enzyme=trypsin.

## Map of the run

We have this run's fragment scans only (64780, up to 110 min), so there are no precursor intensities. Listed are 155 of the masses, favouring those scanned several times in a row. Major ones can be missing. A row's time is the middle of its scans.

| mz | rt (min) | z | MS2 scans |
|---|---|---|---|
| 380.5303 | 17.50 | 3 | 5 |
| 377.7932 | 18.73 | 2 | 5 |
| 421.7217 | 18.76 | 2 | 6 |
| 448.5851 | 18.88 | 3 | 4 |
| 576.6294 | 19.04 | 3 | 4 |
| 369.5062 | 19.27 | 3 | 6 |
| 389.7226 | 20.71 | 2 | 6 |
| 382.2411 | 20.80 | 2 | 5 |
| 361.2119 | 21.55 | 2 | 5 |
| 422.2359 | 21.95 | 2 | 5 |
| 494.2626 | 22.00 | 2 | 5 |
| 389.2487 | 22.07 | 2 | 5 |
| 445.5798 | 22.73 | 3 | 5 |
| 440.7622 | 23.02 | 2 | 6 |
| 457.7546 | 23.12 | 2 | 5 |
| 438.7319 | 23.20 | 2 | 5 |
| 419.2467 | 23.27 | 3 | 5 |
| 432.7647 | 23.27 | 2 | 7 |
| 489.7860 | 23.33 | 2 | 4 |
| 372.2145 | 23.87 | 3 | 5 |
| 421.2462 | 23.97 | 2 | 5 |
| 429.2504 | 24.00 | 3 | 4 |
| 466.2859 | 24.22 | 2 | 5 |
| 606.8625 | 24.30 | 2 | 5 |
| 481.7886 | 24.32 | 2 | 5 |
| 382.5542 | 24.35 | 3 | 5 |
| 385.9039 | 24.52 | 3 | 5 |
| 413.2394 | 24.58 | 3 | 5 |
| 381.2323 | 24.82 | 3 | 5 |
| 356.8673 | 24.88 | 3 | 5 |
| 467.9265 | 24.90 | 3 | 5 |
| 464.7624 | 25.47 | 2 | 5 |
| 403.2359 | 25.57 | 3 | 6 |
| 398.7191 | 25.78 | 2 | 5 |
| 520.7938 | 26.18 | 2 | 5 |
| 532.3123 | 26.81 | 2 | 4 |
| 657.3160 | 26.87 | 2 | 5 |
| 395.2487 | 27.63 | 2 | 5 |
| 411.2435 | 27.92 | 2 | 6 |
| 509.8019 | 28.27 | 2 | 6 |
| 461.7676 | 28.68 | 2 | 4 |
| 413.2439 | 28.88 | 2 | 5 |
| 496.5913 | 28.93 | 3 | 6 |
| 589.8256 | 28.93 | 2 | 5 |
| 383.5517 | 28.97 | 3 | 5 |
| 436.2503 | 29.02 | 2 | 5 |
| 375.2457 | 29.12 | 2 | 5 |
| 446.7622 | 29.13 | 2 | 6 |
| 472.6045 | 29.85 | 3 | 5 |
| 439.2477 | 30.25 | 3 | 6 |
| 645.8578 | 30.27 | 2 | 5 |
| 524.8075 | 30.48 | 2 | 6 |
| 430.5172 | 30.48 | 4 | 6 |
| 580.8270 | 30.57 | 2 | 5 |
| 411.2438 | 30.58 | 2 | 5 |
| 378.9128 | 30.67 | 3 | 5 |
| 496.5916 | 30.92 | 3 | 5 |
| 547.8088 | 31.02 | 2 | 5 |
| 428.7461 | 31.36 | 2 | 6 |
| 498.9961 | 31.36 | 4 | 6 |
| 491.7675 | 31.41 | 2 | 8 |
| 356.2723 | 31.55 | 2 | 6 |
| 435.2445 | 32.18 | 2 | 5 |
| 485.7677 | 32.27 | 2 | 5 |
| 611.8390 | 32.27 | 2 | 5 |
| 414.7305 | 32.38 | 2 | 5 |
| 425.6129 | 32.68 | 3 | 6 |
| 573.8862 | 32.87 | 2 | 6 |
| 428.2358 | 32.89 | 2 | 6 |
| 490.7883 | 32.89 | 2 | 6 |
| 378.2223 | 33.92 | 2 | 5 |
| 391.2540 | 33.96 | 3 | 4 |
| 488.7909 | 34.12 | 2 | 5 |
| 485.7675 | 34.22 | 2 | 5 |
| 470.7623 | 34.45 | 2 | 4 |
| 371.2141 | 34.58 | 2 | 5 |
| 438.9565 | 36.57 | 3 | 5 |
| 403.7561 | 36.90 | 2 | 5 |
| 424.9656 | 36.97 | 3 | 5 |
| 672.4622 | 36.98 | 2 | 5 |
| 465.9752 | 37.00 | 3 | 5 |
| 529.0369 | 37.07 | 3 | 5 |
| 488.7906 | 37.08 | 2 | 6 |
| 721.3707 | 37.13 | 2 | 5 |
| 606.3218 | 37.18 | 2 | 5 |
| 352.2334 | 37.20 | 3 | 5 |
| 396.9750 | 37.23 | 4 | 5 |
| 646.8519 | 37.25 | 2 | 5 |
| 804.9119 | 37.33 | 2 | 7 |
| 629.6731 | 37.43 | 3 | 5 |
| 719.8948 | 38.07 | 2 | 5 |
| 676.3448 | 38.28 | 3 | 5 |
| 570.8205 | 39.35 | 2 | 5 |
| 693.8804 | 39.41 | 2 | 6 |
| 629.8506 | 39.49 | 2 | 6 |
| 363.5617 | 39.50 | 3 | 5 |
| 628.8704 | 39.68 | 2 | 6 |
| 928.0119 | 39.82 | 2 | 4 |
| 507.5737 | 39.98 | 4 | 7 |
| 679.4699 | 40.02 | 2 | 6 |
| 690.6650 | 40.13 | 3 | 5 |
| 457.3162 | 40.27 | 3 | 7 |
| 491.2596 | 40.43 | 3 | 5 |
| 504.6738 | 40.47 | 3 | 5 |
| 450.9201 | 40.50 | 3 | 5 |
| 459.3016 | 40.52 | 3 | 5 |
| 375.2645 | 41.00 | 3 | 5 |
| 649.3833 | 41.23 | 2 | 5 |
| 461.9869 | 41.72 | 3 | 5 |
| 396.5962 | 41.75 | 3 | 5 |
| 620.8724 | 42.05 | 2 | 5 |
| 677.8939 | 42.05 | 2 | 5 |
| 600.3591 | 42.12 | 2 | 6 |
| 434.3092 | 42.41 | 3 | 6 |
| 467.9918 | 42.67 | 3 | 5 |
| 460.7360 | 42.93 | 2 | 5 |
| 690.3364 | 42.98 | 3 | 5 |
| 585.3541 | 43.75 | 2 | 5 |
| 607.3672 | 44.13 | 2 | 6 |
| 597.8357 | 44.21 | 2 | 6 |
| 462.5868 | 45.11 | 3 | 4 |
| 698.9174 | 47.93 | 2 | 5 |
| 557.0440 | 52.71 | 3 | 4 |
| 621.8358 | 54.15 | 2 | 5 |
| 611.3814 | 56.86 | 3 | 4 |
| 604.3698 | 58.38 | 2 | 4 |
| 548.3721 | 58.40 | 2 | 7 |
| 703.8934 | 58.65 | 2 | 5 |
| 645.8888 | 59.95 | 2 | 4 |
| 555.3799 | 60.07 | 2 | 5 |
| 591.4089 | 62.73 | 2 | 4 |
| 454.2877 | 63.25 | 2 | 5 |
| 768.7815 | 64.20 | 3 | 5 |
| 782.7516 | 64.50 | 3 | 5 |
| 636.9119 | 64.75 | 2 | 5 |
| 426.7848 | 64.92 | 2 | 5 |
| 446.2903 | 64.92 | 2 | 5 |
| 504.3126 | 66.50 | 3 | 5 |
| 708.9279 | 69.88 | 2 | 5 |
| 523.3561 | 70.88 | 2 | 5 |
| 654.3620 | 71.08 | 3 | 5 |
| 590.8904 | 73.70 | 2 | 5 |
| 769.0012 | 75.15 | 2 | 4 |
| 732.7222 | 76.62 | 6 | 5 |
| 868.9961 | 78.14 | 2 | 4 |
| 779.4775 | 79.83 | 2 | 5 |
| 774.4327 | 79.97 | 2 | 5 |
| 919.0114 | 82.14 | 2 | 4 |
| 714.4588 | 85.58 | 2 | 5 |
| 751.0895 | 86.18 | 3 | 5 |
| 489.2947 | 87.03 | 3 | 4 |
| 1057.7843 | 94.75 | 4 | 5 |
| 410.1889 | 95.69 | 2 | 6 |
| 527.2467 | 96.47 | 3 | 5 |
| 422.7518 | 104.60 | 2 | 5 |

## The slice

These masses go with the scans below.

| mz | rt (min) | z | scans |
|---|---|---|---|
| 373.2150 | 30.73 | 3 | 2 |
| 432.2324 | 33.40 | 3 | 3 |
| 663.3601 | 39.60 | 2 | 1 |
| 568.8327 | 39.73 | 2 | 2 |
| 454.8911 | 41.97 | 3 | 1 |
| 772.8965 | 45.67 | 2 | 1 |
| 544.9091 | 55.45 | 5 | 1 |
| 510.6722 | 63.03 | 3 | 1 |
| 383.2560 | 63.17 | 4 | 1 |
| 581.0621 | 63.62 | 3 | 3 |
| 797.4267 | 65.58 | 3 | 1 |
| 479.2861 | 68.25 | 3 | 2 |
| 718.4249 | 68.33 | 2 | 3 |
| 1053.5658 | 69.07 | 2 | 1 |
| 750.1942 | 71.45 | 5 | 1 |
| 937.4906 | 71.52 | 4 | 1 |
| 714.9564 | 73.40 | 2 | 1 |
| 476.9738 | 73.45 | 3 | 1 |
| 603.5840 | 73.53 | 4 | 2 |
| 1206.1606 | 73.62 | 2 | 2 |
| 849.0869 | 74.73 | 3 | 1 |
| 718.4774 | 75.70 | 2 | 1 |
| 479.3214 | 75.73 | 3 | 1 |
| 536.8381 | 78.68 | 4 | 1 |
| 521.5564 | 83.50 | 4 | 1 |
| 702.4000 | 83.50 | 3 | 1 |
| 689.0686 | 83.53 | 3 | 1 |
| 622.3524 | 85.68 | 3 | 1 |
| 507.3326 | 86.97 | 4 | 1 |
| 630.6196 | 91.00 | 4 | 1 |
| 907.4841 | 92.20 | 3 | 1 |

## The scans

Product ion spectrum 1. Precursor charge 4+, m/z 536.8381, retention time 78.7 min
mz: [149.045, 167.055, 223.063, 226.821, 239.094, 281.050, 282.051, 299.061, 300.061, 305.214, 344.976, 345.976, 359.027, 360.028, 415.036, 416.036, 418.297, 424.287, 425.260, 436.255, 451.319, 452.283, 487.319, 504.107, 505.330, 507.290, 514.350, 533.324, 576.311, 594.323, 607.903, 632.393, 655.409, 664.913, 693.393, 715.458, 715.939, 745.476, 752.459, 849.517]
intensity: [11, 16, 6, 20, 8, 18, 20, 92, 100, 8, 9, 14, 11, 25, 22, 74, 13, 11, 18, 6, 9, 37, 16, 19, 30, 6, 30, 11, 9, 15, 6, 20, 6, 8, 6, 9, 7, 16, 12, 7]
Peak assignments: 514.35 is y6(2+), 664.91 is y9(2+) +DSV, 418.30 is b1 +[+304.2071]-L, 505.33 is b2 +S, 487.32 is b2-18, 305.21 is cleaved tag
ID: [+304.2071]-LSPLTDSVPK[+304.2071]PLLR (90%)
Probable second peptide in the scan: [+304.2071]-MASVSSGMQLPPGFK[+304.2071] [z=4] - 451.32 is y1, 507.29 is b2, 594.32 is b3, 655.41 is y3, 693.39 is b4, 752.46 is y4, 849.52 is y5

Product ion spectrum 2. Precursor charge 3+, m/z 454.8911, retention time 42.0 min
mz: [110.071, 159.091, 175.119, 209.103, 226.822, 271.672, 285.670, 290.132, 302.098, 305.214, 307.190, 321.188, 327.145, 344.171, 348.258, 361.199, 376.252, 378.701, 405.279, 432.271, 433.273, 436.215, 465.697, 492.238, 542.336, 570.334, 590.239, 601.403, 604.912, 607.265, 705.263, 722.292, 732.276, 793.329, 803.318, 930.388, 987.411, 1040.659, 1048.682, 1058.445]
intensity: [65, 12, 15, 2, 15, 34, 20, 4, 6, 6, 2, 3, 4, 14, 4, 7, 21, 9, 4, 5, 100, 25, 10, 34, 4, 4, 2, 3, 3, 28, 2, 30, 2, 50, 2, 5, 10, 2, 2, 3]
Peak assignments: 175.12 is y1 +R, 361.20 is y2 +W, 492.24 is y3 +M, 607.27 is y4 +D, 722.29 is y5 +D, 793.33 is y6 +A, 930.39 is y7 +H, 465.70 is y7(2+), 987.41 is y8 +G, 376.25 is b1 +[+304.2071]-A, 433.27 is b2 +G, 570.33 is b3 +H, 285.67 is b3(2+), 321.19 is b4(2+) +A, 378.70 is b5(2+) +D, 436.22 is b6(2+) +D, 344.17 is y2-17, 590.24 is y4-17, 705.26 is y5-17, 348.26 is a1, 405.28 is a2, 542.34 is a3, 209.10 is int(HA), 302.10 is int(ADD), 110.07 is imm. H, 159.09 is imm. W, 305.21 is cleaved tag
ID: [+304.2071]-AGHADDMWR (99%)

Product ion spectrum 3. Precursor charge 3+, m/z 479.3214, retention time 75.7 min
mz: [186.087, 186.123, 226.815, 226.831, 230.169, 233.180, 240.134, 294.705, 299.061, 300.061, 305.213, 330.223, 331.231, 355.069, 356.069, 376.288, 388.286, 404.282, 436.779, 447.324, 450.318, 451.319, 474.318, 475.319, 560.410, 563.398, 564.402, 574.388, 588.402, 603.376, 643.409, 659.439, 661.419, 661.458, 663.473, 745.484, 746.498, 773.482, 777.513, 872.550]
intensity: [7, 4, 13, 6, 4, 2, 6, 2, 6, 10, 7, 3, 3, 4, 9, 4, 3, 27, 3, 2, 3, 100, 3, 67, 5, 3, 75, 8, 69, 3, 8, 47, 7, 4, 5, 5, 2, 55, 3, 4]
Peak assignments: 451.32 is y1 +K[+304.2071], 564.40 is y2 +L, 663.47 is y3 +V, 777.51 is y4 +N, 404.28 is b1 +[+304.2071]-V, 475.32 is b2 +A, 588.40 is b3 +I, 659.44 is b4 +A, 773.48 is b5 +N, 872.55 is b6 +V, 376.29 is a1, 447.32 is a2, 560.41 is a3, 745.48 is a5, 186.09 is int(AN), 305.21 is cleaved tag
ID: [+304.2071]-VAIANVLK[+304.2071] (99%)

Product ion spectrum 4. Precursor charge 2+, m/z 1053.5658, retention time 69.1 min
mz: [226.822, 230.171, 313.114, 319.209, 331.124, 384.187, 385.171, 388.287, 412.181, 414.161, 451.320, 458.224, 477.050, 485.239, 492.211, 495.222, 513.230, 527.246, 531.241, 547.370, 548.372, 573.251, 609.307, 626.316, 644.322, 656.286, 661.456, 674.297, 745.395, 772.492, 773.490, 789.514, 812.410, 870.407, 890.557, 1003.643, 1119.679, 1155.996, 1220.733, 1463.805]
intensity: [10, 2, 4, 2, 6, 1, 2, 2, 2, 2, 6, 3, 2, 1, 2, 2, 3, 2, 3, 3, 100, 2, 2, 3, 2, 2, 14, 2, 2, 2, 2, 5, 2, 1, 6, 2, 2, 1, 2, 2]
Peak assignments: 451.32 is y1 +K[+304.2071], 548.37 is y2 +P, 661.46 is y3 +I, 789.51 is y4 +Q, 890.56 is y5 +T, 1003.64 is y6 +L, 331.12 is b4, 531.24 is b6 +VT, 644.32 is b7 +L, 772.49 is y4-17, 313.11 is b4-18, 412.18 is b5-18, 513.23 is b6-18, 626.32 is b7-18, 458.22 is int(TLNE)
ID: GGDTVTLNETDLTQIPK[+304.2071] (99%)

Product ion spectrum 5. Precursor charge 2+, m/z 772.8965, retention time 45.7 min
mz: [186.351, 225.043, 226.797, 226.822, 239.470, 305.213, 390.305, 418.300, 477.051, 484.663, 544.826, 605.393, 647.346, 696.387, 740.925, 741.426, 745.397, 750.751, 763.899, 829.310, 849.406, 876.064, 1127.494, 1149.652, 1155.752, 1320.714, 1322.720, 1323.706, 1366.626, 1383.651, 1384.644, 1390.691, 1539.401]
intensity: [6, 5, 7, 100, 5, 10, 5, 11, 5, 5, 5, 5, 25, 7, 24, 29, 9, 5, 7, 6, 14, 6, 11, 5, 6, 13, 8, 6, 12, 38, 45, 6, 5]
Peak assignments: 647.35 is y6, 849.41 is y8 +SD, 1127.49 is y10 +YD, 418.30 is b1 +[+304.2071]-I, 696.39 is b3 +YD, 390.31 is a1, 763.90 is precursor-18(2+), 305.21 is cleaved tag
ID: [+304.2071]-IYDSDTGNVTR (90%)

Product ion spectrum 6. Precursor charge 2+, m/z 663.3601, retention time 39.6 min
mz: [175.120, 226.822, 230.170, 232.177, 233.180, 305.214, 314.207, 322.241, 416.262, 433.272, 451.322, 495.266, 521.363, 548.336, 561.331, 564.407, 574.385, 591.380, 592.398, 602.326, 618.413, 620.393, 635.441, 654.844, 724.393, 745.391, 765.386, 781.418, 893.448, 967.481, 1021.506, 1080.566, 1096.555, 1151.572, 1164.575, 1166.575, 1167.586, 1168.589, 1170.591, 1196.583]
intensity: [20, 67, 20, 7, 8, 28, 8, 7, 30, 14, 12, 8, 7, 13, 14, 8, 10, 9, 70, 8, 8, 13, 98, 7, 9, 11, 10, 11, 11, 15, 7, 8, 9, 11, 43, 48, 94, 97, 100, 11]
Peak assignments: 175.12 is y1 +R, 416.26 is y4 +GLA, 602.33 is y6 +GE, 765.39 is y7 +Y, 893.45 is y8 +Q, 433.27 is b1 +[+304.2071]-Q, 561.33 is b2 +Q, 724.39 is b3 +Y, 781.42 is b4 +G, 967.48 is b6 +EG, 1080.57 is b7 +L, 654.84 is precursor-17(2+), 305.21 is cleaved tag
ID: [+304.2071]-QQYGEGLAR (99%)

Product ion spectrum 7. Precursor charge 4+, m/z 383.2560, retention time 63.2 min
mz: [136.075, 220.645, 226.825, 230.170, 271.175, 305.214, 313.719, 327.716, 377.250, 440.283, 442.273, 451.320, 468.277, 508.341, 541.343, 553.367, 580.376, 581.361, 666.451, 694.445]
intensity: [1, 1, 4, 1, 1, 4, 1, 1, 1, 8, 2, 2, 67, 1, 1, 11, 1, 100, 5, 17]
Peak assignments: 451.32 is y1 +K[+304.2071], 508.34 is y2 +G, 442.27 is b1 +[+304.2071]-H, 541.34 is b2 +V, 271.18 is b2(2+), 327.72 is b3(2+) +I, 377.25 is b4(2+) +V, 305.21 is cleaved tag
ID: [+304.2071]-HVIVVGLGK[+304.2071] (90%)

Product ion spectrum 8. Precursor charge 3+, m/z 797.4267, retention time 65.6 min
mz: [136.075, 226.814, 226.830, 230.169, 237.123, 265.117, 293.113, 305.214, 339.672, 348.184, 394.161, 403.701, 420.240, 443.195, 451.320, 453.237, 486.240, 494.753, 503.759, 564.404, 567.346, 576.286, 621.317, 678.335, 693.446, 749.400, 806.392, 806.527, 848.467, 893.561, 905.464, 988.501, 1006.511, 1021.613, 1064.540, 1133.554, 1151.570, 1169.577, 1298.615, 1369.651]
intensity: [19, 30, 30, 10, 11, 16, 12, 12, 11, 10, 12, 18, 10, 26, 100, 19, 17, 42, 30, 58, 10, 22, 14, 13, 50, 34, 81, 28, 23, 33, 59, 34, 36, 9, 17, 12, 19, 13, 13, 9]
Peak assignments: 451.32 is y1 +K[+304.2071], 564.40 is y2 +L, 693.45 is y3 +E, 806.53 is y4 +L, 893.56 is y5 +S, 1021.61 is y6 +Q, 420.24 is b1 +[+304.2071]-D, 621.32 is b3 +SN, 678.34 is b4 +G, 806.39 is b5 +Q, 905.46 is b6 +V, 1006.51 is b7 +T, 1169.58 is b8 +Y, 1298.62 is b9 +E, 1369.65 is b10 +A, 848.47 is y12-17(2+), 988.50 is b7-18, 1151.57 is b8-18, 237.12 is int(TY-28), 265.12 is int(TY), 293.11 is int(YE), 394.16 is int(TYE), 136.08 is imm. Y, 305.21 is cleaved tag
ID: [+304.2071]-DSNGQVTYEAQSLELK[+304.2071] (99%)

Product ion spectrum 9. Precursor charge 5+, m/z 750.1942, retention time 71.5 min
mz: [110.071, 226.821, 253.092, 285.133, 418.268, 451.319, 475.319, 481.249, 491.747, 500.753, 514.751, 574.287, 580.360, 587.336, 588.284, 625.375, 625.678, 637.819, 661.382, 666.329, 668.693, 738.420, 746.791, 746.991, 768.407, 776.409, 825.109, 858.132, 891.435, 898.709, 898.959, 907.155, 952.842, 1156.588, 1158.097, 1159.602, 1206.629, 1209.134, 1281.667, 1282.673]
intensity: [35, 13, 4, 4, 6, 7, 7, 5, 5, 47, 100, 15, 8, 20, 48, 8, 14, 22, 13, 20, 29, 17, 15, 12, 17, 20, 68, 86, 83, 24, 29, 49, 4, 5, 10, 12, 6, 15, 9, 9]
Peak assignments: 451.32 is y1 +K[+304.2071], 580.36 is y2 +E, 418.27 is y4(2+) +RV, 625.38 is y8(2+), 738.42 is y10(2+) +PE, 587.34 is y12(3+) +RQ, 625.68 is y13(3+) +D, 668.69 is y14(3+) +E, 768.41 is y17(3+) +AID, 825.11 is y19(3+) +GL, 858.13 is y20(3+) +V, 907.16 is y21(3+) +F, 952.84 is y22(3+) +H, 475.32 is b2 +[+304.2071]-GL, 661.38 is b4 +AD, 776.41 is b5 +D, 891.44 is b6 +D, 514.75 is b7(2+) +H, 588.28 is b8(2+) +F, 637.82 is b9(2+) +V, 666.33 is b10(2+) +G, 746.79 is precursor-17(5+), 253.09 is int(DH), 285.13 is int(HF), 110.07 is imm. H, 746.99 is precursor-17(5+)+i
ID: [+304.2071]-GLADDDHFVGLAIDEDRQPELTAERVEK[+304.2071] (99%)

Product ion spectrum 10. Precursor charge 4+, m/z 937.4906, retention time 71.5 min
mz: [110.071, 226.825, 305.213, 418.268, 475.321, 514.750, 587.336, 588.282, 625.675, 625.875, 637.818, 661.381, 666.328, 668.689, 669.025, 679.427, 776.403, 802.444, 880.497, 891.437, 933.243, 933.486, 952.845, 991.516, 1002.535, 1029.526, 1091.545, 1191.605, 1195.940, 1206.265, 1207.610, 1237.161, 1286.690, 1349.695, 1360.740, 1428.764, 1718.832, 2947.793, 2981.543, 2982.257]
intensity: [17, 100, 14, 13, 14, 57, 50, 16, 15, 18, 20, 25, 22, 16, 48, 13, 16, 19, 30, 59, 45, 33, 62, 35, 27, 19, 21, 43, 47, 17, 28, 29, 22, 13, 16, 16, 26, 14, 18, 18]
The same neutral mass as scan 9, in a different charge state and at about the same time. The peaks in common include that scan's b8(2+), b9(2+), b10(2+), y4(2+), y12(3+), y13(3+), y14(3+) and y22(3+).
Peak assignments: 679.43 is y3 +VEK[+304.2071], 418.27 is y4(2+) +R, 802.44 is y11(2+), 880.50 is y12(2+) +R, 587.34 is y12(3+), 625.68 is y13(3+) +D, 1002.54 is y14(2+) +E, 668.69 is y14(3+), 1237.16 is y19(2+), 1286.69 is y20(2+) +V, 1428.76 is y22(2+) +HF, 952.85 is y22(3+), 1029.53 is y24(3+) +DD, 1091.55 is y26(3+) +AD, 475.32 is b2 +[+304.2071]-GL, 661.38 is b4 +AD, 776.40 is b5 +D, 891.44 is b6 +D, 514.75 is b7(2+) +H, 588.28 is b8(2+) +F, 637.82 is b9(2+) +V, 666.33 is b10(2+) +G, 933.24 is precursor-17(4+), 110.07 is imm. H, 305.21 is cleaved tag, 933.49 is precursor-17(4+)+i
ID: [+304.2071]-GLADDDHFVGLAIDEDRQPELTAERVEK[+304.2071] (99%)

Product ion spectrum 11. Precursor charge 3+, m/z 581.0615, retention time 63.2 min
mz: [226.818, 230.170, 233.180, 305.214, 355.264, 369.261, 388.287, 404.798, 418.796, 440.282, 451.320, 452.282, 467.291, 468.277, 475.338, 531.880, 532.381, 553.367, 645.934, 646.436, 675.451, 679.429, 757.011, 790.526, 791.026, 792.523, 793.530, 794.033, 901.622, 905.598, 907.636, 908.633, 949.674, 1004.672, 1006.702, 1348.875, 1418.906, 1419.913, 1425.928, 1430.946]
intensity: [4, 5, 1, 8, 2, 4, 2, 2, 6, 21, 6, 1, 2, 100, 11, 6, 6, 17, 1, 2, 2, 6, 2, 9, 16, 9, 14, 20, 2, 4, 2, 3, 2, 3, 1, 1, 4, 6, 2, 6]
Peak assignments: 451.32 is y1 +K[+304.2071], 679.43 is y3 +VE, 792.52 is y4 +I, 905.60 is y5 +L, 1004.67 is y6 +V, 369.26 is b1(2+) +[+304.2071]-K[+304.2071], 418.80 is b2(2+) +V, 949.67 is b3 +L, 475.34 is b3(2+), 531.88 is b4(2+) +I, 645.93 is b6(2+) +VE, 305.21 is cleaved tag, 532.38 is b4(2+)+i, 646.44 is b6(2+)+i
ID: [+304.2071]-K[+304.2071]VLIVEK[+304.2071] (75%)

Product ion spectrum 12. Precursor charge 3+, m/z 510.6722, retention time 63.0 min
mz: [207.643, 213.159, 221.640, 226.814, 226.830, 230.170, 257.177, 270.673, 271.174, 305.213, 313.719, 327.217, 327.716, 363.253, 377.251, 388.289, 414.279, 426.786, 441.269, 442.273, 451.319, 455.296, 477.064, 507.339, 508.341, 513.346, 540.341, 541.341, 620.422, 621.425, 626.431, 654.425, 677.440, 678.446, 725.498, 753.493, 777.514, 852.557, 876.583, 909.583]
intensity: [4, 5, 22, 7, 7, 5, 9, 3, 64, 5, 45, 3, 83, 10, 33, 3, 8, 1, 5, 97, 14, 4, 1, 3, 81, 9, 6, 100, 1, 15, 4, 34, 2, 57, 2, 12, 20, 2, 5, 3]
Same neutral mass as scan 7, at another charge and at about the same time. Recurring here: scan 7's b1, b2, b2(2+), b3(2+), b4(2+), y1 and y2.
Peak assignments: 451.32 is y1 +K[+304.2071], 508.34 is y2 +G, 621.43 is y3 +L, 678.45 is y4 +G, 777.51 is y5 +V, 876.58 is y6 +V, 442.27 is b1 +[+304.2071]-H, 221.64 is b1(2+), 541.34 is b2 +V, 271.17 is b2(2+), 654.43 is b3 +I, 327.72 is b3(2+), 753.49 is b4 +V, 377.25 is b4(2+), 852.56 is b5 +V, 426.79 is b5(2+), 909.58 is b6 +G, 455.30 is b6(2+), 414.28 is a1, 513.35 is a2, 626.43 is a3, 725.50 is a4, 213.16 is int(VI), 305.21 is cleaved tag
ID: [+304.2071]-HVIVVGLGK[+304.2071] (99%)

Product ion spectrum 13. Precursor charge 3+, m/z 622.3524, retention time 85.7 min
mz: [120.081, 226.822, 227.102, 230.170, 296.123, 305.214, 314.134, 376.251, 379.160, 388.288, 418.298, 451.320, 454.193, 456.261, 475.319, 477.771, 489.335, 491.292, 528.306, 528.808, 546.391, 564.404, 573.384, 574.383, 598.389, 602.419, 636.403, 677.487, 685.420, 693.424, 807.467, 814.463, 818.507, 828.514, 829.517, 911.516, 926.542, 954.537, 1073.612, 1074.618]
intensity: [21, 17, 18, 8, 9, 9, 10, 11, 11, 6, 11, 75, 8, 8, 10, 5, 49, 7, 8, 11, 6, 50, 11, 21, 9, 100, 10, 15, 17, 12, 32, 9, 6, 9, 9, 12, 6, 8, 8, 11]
Peak assignments: 451.32 is y1 +K[+304.2071], 598.39 is y2 +F, 685.42 is y3 +S, 814.46 is y4 +E, 911.52 is y5 +P, 456.26 is y5(2+), 376.25 is b1 +[+304.2071]-A, 489.34 is b2 +I, 636.40 is b3 +F, 693.42 is b4 +G, 807.47 is b5 +N, 954.54 is b6 +F, 926.54 is a6, 227.10 is int(PE), 296.12 is int(PES-18), 314.13 is int(PES), 120.08 is imm. F, 305.21 is cleaved tag
ID: [+304.2071]-AIFGNFPESFK[+304.2071] (99%)

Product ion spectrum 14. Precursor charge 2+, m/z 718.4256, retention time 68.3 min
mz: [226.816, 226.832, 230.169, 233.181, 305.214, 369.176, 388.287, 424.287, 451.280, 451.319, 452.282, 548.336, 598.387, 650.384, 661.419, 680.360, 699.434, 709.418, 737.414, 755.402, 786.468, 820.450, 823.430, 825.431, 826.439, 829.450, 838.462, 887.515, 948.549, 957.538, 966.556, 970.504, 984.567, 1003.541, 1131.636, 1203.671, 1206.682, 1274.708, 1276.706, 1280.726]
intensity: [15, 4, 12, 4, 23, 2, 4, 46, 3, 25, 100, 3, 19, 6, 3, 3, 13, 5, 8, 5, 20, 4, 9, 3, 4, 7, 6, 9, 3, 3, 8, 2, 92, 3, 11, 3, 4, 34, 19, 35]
Peak assignments: 451.32 is y1 +K[+304.2071], 598.39 is y2 +F, 699.43 is y3 +T, 786.47 is y4 +S, 887.52 is y5 +T, 984.57 is y6 +P, 452.28 is b1 +[+304.2071]-F, 650.38 is b3 +PT, 737.41 is b4 +S, 838.46 is b5 +T, 966.56 is y6-18, 820.45 is b5-18, 424.29 is a1, 709.42 is precursor-18(2+), 305.21 is cleaved tag
ID: [+304.2071]-FPTSTFK[+304.2071] (99%)

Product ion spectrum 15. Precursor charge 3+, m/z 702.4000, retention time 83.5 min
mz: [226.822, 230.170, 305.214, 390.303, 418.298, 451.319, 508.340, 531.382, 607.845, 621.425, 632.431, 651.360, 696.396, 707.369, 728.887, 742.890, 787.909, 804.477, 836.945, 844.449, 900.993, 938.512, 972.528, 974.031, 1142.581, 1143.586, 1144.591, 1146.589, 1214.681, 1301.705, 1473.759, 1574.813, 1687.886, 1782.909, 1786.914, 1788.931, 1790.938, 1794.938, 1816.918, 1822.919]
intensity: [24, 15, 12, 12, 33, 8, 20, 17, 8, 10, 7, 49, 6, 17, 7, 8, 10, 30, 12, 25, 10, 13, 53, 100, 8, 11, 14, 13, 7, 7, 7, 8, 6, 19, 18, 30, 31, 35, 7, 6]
Peak assignments: nothing assigned
ID: not identified

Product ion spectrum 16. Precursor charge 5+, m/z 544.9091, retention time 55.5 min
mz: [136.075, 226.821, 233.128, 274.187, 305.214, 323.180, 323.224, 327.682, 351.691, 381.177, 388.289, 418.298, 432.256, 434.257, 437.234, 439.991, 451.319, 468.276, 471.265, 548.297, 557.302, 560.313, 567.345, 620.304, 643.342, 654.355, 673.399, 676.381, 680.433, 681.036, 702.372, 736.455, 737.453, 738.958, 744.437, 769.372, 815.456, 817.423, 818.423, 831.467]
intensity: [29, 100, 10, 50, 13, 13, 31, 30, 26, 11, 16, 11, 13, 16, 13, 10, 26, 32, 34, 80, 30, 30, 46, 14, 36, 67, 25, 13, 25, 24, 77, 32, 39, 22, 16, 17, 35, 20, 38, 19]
Peak assignments: nothing assigned
ID: none found
A peptide near this m/z would explain some peaks: [+304.2071]-ENPGIYPPADVR [z=3] - 274.19 is y2, 548.30 is b2, 557.30 is y5, 654.36 is y6, 702.37 is b4, 815.46 is b5, 817.42 is y7

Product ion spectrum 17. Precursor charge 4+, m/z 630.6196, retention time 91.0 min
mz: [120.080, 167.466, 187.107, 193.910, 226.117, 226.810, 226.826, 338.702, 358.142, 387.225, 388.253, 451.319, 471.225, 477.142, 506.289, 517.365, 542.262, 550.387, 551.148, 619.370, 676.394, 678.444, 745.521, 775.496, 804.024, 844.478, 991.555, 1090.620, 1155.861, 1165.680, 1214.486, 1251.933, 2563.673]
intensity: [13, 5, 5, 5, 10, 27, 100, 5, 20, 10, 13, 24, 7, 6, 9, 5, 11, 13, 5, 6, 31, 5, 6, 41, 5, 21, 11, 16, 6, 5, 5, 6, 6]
Peak assignments: 451.32 is y1 +K[+304.2071], 550.39 is y2 +V, 678.44 is y3 +Q, 775.50 is y4 +P, 388.25 is y4(2+), 506.29 is b3 +[+304.2071]-GGS, 619.37 is b4 +L, 676.39 is b5 +G, 844.48 is b7 +PA, 991.56 is b8 +F, 1090.62 is b9 +V, 226.12 is int(PQ), 358.14 is int(PME), 471.23 is int(PMEL), 542.26 is int(PMELA), 120.08 is imm. F
ID: [+304.2071]-GGSLGPAFVPMELALPQVK[+304.2071] (99%)

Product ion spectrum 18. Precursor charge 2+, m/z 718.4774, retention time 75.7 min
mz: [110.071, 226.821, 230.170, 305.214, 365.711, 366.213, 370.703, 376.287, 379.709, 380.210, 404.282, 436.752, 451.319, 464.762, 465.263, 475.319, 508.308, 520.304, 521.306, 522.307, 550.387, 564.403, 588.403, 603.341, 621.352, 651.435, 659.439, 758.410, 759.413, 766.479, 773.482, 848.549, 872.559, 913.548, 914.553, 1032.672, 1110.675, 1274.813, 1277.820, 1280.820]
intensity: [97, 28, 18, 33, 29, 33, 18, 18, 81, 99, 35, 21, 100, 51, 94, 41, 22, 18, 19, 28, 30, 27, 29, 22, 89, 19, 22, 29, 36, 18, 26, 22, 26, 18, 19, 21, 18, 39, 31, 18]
The same neutral mass as scan 3, at another charge and at about the same time. The peaks in common include scan 3's b1, b2, b3, b4, b5, y1 and y2.
Peak assignments: 451.32 is y1 +K[+304.2071], 564.40 is y2 +L, 848.55 is y5 +ANV, 1032.67 is y7 +AI, 404.28 is b1 +[+304.2071]-V, 475.32 is b2 +A, 588.40 is b3 +I, 659.44 is b4 +A, 773.48 is b5 +N, 376.29 is a1, 305.21 is cleaved tag
ID: [+304.2071]-VAIANVLK[+304.2071] (99%)
Probable second peptide in the scan: [+304.2071]-GGTTHIGLPVFNTVK[+304.2071] [z=3] - 520.30 is b3, 550.39 is y2, 621.35 is b4, 651.44 is y3, 758.41 is b5

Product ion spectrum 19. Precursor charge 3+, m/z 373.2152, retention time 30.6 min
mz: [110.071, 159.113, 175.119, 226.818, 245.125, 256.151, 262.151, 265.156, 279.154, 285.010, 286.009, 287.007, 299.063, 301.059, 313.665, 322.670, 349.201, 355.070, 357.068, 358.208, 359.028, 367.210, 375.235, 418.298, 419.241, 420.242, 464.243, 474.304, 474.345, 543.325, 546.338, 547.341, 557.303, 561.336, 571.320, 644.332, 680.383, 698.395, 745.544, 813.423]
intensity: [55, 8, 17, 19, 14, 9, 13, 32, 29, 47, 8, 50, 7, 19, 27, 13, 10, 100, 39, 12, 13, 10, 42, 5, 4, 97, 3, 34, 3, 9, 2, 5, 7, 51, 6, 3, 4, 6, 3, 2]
Peak assignments: 175.12 is y1 +R, 262.15 is y2 +S, 375.24 is y3 +L, 474.30 is y4 +V, 561.34 is y5 +S, 698.40 is y6 +H, 420.24 is b1 +[+304.2071]-D, 557.30 is b2 +H, 279.15 is b2(2+), 644.33 is b3 +S, 322.67 is b3(2+), 245.13 is y2-17, 358.21 is y3-17, 543.33 is y5-18, 680.38 is y6-18, 313.67 is b3-18(2+), 367.21 is precursor-18(3+), 110.07 is imm. H
ID: [+304.2071]-DHSVLSR (99%)

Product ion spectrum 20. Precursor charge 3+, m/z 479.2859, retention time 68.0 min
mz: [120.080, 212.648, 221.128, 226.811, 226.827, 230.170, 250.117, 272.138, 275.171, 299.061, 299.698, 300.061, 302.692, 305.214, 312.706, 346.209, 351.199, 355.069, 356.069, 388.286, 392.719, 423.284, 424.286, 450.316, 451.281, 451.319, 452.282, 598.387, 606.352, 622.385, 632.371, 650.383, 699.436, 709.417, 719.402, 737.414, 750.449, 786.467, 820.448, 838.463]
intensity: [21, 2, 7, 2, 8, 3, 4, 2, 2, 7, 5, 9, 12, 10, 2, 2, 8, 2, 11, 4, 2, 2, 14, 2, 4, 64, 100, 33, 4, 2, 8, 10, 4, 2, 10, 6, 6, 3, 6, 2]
The same neutral mass as scan 14, in a different charge state and at about the same time. The peaks in common include scan 14's b1, b3, b4, b5, y1, y2, y3 and y4.
Peak assignments: 451.32 is y1 +K[+304.2071], 598.39 is y2 +F, 299.70 is y2(2+), 699.44 is y3 +T, 786.47 is y4 +S, 452.28 is b1 +[+304.2071]-F, 650.38 is b3 +PT, 737.41 is b4 +S, 838.46 is b5 +T, 632.37 is b3-18, 719.40 is b4-18, 820.45 is b5-18, 424.29 is a1, 622.39 is a3, 709.42 is a4, 120.08 is imm. F, 305.21 is cleaved tag
ID: [+304.2071]-FPTSTFK[+304.2071] (99%)

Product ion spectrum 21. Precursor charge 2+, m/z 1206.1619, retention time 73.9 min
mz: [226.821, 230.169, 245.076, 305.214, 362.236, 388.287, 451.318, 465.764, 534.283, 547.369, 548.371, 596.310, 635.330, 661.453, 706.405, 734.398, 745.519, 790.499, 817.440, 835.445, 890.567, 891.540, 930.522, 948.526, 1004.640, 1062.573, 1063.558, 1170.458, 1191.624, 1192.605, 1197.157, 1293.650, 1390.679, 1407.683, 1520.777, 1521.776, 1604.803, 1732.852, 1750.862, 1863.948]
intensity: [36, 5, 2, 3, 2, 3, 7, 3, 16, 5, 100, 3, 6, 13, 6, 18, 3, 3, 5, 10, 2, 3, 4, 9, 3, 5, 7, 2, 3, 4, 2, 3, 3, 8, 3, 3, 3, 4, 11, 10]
Relative to scan 4, this peptide measures about 305.19 Da heavier. The peaks in common include that scan's y1, y2 and y3.
Peak assignments: 451.32 is y1 +K[+304.2071], 548.37 is y2 +P, 661.45 is y3 +I, 790.50 is y4 +Q[+0.9840], 891.54 is y5 +T, 1004.64 is y6 +L, 362.24 is b1 +[+304.2071]-G, 534.28 is b3 +GD, 635.33 is b4 +T, 734.40 is b5 +V, 835.45 is b6 +T, 948.53 is b7 +L, 1062.57 is b8 +N, 1191.62 is b9 +E, 1407.68 is b11 +TD, 1520.78 is b12 +L, 1750.86 is b14 +TQ[+0.9840], 1863.95 is b15 +I, 817.44 is b6-18, 930.52 is b7-18, 1604.80 is b13-17, 1732.85 is b14-18, 706.41 is a5, 1197.16 is precursor-18(2+), 305.21 is cleaved tag, 1521.78 is b12+i
ID: [+304.2071]-GGDTVTLNETDLTQ[+0.9840]IPK[+304.2071] (99%)

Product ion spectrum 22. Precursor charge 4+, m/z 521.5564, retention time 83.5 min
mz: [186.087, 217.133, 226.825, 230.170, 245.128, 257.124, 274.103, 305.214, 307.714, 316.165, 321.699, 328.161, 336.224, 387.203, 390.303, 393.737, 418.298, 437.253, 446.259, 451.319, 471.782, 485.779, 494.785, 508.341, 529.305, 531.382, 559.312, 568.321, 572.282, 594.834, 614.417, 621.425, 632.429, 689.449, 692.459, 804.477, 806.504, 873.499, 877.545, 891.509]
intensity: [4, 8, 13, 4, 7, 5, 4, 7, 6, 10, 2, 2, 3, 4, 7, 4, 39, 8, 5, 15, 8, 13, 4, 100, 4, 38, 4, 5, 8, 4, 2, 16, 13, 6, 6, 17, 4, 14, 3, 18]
Peak assignments: 451.32 is y1 +K[+304.2071], 508.34 is y2 +G, 621.43 is y3 +L, 692.46 is y4 +A, 806.50 is y5 +N, 877.55 is y6 +A, 418.30 is b1 +[+304.2071]-L, 531.38 is b2 +L, 632.43 is b3 +T, 689.45 is b4 +G, 804.48 is b5 +D, 891.51 is b6 +S, 614.42 is b3-18, 873.50 is b6-18, 390.30 is a1, 186.09 is int(AN), 217.13 is int(PF-28), 245.13 is int(PF), 257.12 is int(AAN), 274.10 is int(TGD), 316.17 is int(PFA), 328.16 is int(AANA), 387.20 is int(PFAA), 572.28 is int(PFAANA), 305.21 is cleaved tag
ID: [+304.2071]-LLTGDSPFAANALGK[+304.2071] (99%)

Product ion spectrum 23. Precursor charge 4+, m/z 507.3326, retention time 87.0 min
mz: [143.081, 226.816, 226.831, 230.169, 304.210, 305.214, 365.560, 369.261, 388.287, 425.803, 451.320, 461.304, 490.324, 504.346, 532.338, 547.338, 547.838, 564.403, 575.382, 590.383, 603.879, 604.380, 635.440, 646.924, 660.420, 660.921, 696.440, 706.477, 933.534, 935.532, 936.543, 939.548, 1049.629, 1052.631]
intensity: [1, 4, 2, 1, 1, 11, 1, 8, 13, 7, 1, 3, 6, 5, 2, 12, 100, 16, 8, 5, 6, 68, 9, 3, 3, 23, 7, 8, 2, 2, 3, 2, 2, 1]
Peak assignments: 564.40 is y2 +K[+304.2071]L, 635.44 is y3 +A, 706.48 is y4 +A, 369.26 is b1(2+) +[+304.2071]-K[+304.2071], 425.80 is b2(2+) +L, 490.32 is b3(2+) +E, 547.84 is b4(2+) +D, 604.38 is b5(2+) +L, 660.92 is b6(2+) +L, 696.44 is b7(2+) +A, 143.08 is int(AA), 504.35 is int(AK[+304.2071]), 575.38 is int(AAK[+304.2071]), 305.21 is cleaved tag
ID: [+304.2071]-K[+304.2071]LEDLLAAK[+304.2071]L (99%)

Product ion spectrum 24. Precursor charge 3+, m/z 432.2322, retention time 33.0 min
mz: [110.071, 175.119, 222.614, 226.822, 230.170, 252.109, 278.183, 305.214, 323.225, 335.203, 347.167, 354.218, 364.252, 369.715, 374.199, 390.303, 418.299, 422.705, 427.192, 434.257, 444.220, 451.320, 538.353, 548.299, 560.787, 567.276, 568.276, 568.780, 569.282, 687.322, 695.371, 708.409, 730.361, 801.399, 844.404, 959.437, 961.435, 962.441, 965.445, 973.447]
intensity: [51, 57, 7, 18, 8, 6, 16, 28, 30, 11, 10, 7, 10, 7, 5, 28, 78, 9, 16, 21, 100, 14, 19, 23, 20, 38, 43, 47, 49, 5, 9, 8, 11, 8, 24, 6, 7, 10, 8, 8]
Peak assignments: 175.12 is y1 +R, 347.17 is y3 +GD, 444.22 is y4 +P, 222.61 is y4(2+), 374.20 is y6(2+) +FR, 434.26 is b1 +[+304.2071]-E, 548.30 is b2 +N, 695.37 is b3 +F, 560.79 is b7(2+), 427.19 is y4-17, 730.36 is y6-17, 844.40 is y7-17, 422.71 is y7-17(2+), 305.21 is cleaved tag
ID: [+304.2071]-ENFRPGDR (99%)

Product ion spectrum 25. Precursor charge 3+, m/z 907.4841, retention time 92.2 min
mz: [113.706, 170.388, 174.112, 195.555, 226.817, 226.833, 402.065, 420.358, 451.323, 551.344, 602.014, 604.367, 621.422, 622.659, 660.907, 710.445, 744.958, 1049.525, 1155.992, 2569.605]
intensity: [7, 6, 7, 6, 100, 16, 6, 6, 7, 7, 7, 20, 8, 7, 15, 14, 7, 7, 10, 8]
Peak assignments: nothing assigned
ID: unassigned

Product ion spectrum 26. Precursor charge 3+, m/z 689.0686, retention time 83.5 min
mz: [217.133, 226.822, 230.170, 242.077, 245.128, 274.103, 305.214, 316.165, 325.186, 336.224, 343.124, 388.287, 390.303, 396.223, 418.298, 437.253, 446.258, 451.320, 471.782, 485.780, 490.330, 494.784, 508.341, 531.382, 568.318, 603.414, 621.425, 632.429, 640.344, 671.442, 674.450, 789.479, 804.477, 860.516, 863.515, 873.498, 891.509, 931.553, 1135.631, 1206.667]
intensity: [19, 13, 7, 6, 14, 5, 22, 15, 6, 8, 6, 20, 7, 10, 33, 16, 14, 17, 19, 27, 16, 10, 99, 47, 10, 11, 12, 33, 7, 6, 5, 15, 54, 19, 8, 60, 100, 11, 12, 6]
Peak assignments: nothing assigned
ID: no reliable match

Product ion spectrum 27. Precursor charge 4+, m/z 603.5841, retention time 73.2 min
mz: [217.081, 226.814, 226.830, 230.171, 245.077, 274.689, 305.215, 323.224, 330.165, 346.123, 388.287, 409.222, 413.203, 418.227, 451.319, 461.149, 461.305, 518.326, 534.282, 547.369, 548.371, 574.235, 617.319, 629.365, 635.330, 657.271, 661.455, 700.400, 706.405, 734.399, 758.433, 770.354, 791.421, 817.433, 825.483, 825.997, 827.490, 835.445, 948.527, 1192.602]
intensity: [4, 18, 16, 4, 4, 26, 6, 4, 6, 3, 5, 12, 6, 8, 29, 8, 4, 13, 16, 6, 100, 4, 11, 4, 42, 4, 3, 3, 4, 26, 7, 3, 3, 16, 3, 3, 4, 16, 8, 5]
The same neutral mass as scan 21, at another charge. A modification may sit on another residue here, which would move the fragments between the two sites. Shared peaks include that scan's b3, b4, b5, b6, b7, y1, y2 and y3.
Peak assignments: 451.32 is y1 +K[+304.2071], 548.37 is y2 +P, 274.69 is y2(2+), 661.46 is y3 +I, 534.28 is b3 +[+304.2071]-GGD, 635.33 is b4 +T, 734.40 is b5 +V, 835.45 is b6 +T, 948.53 is b7 +L, 1192.60 is b9 +N[+0.9840]E, 617.32 is b4-18, 817.43 is b6-18, 706.41 is a5, 217.08 is int(DT), 245.08 is int(N[+0.9840]E), 330.17 is int(TLN[+0.9840]), 346.12 is int(N[+0.9840]ET), 461.15 is int(N[+0.9840]ETD), 305.22 is cleaved tag
ID: [+304.2071]-GGDTVTLN[+0.9840]ETDLTQIPK[+304.2071] (90%); else [+304.2071]-GGDTVTLNETDLTQ[+0.9840]IPK[+304.2071] (5%)

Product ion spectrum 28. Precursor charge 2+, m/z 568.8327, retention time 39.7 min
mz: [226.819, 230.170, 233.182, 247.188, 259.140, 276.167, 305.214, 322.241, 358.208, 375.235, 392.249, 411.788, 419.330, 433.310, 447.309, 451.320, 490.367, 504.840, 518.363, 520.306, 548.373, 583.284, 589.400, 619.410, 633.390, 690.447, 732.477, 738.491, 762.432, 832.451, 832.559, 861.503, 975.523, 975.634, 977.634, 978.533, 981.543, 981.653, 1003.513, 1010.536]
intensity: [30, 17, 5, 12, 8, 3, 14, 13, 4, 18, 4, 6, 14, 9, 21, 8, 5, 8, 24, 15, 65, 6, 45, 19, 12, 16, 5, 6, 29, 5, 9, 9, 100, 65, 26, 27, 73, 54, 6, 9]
Peak assignments: 276.17 is y2 +TR, 375.24 is y3 +V, 392.25 is b1 +[+304.2071]-S, 520.31 is b2 +Q, 633.39 is b3 +L, 762.43 is b4 +E, 861.50 is b5 +V, 259.14 is y2-17, 358.21 is y3-17, 305.21 is cleaved tag
ID: [+304.2071]-SQLEVTR (90%)

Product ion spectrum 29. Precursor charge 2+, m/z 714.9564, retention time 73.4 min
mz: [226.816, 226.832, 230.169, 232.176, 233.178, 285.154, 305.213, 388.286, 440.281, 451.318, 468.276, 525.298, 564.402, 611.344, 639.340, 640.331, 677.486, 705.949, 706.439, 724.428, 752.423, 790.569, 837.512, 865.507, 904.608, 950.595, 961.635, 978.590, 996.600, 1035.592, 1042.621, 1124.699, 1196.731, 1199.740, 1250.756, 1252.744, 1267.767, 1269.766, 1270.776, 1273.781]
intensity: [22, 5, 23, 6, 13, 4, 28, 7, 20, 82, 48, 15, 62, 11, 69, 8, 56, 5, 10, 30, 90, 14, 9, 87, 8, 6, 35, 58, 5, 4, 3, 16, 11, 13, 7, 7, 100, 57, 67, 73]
Peak assignments: 451.32 is y1 +K[+304.2071], 564.40 is y2 +L, 677.49 is y3 +L, 790.57 is y4 +I, 904.61 is y5 +N, 961.64 is y6 +G, 468.28 is b1 +[+304.2071]-Y, 525.30 is b2 +G, 639.34 is b3 +N, 752.42 is b4 +I, 865.51 is b5 +L, 978.59 is b6 +L, 440.28 is a1, 611.34 is a3, 724.43 is a4, 837.51 is a5, 950.60 is a6, 705.95 is precursor-18(2+), 706.44 is precursor-17(2+), 285.15 is int(GNI), 305.21 is cleaved tag
ID: [+304.2071]-YGNILLK[+304.2071] (99%)

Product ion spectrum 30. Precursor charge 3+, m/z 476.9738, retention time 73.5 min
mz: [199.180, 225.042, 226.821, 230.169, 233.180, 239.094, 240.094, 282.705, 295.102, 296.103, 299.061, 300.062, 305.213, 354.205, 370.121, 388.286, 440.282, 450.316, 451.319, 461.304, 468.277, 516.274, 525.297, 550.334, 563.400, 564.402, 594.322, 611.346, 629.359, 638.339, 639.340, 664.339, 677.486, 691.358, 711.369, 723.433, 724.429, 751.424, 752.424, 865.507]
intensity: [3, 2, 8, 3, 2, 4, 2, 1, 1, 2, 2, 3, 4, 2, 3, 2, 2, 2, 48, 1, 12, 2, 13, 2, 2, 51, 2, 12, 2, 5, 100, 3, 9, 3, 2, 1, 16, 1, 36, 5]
The same neutral mass as scan 29, in a different charge state and at about the same time. Recurring here: that scan's b1, b2, b3, b4, b5, y1, y2 and y3.
Peak assignments: 451.32 is y1 +K[+304.2071], 564.40 is y2 +L, 282.71 is y2(2+), 677.49 is y3 +L, 468.28 is b1 +[+304.2071]-Y, 525.30 is b2 +G, 639.34 is b3 +N, 752.42 is b4 +I, 865.51 is b5 +L, 440.28 is a1, 611.35 is a3, 724.43 is a4, 305.21 is cleaved tag
ID: [+304.2071]-YGNILLK[+304.2071] (99%)

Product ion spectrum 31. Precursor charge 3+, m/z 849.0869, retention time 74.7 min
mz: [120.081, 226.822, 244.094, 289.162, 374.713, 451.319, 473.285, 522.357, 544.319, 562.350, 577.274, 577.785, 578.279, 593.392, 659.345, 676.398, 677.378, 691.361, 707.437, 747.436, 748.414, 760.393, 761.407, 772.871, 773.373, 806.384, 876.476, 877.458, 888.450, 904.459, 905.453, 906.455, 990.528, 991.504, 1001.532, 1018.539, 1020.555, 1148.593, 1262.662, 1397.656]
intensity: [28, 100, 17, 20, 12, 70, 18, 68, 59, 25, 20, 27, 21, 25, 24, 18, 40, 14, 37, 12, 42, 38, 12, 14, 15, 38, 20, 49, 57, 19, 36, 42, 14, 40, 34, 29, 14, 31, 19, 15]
Peak assignments: 289.16 is y2 +NR, 473.29 is y4 +AI, 544.32 is y5 +A, 659.35 is y6 +D, 760.39 is y7 +T, 888.45 is y8 +Q, 1001.53 is y9 +I, 1148.59 is y10 +F, 1262.66 is y11 +N, 562.35 is b3 +[+304.2071]-SGL, 677.38 is b4 +N[+0.9840], 748.41 is b5 +A, 877.46 is b6 +E, 991.50 is b7 +N, 1397.66 is b10 +YEN, 244.09 is int(EN), 120.08 is imm. F
ID: [+304.2071]-SGLN[+0.9840]AENYENFIQTDAAINR (98%)

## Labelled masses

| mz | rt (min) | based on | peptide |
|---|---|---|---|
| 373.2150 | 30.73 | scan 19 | [+304.2071]-DHSVLSR |
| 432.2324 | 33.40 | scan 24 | [+304.2071]-ENFRPGDR |
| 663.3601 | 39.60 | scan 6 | [+304.2071]-QQYGEGLAR |
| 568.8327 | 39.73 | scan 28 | [+304.2071]-SQLEVTR |
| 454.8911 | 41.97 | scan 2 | [+304.2071]-AGHADDMWR |
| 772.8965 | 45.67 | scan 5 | [+304.2071]-IYDSDTGNVTR |
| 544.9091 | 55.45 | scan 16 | no label |
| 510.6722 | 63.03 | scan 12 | [+304.2071]-HVIVVGLGK[+304.2071] |
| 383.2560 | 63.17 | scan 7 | [+304.2071]-HVIVVGLGK[+304.2071] |
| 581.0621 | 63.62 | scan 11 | [+304.2071]-K[+304.2071]VLIVEK[+304.2071] (uncertain) |
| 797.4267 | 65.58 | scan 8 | [+304.2071]-DSNGQVTYEAQSLELK[+304.2071] |
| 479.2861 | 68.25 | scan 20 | [+304.2071]-FPTSTFK[+304.2071] |
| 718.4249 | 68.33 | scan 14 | [+304.2071]-FPTSTFK[+304.2071] |
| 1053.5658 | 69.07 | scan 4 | GGDTVTLNETDLTQIPK[+304.2071] |
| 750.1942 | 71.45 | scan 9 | [+304.2071]-GLADDDHFVGLAIDEDRQPELTAERVEK[+304.2071] |
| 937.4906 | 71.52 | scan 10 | [+304.2071]-GLADDDHFVGLAIDEDRQPELTAERVEK[+304.2071] |
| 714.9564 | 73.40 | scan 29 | [+304.2071]-YGNILLK[+304.2071] |
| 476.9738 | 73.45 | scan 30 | [+304.2071]-YGNILLK[+304.2071] |
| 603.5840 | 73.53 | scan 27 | [+304.2071]-GGDTVTLN[+0.9840]ETDLTQIPK[+304.2071] (site uncertain) |
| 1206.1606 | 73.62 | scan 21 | [+304.2071]-GGDTVTLNETDLTQ[+0.9840]IPK[+304.2071] |
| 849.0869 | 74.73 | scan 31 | [+304.2071]-SGLN[+0.9840]AENYENFIQTDAAINR |
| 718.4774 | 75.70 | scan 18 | [+304.2071]-VAIANVLK[+304.2071] |
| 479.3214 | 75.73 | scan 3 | [+304.2071]-VAIANVLK[+304.2071] |
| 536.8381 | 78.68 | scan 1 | [+304.2071]-LSPLTDSVPK[+304.2071]PLLR |
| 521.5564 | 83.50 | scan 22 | [+304.2071]-LLTGDSPFAANALGK[+304.2071] |
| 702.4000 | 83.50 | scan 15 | no label |
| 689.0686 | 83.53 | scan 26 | no label |
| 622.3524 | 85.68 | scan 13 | [+304.2071]-AIFGNFPESFK[+304.2071] |
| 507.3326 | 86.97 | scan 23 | [+304.2071]-K[+304.2071]LEDLLAAK[+304.2071]L |
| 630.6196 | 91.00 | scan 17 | [+304.2071]-GGSLGPAFVPMELALPQVK[+304.2071] |
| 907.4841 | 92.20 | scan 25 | no label |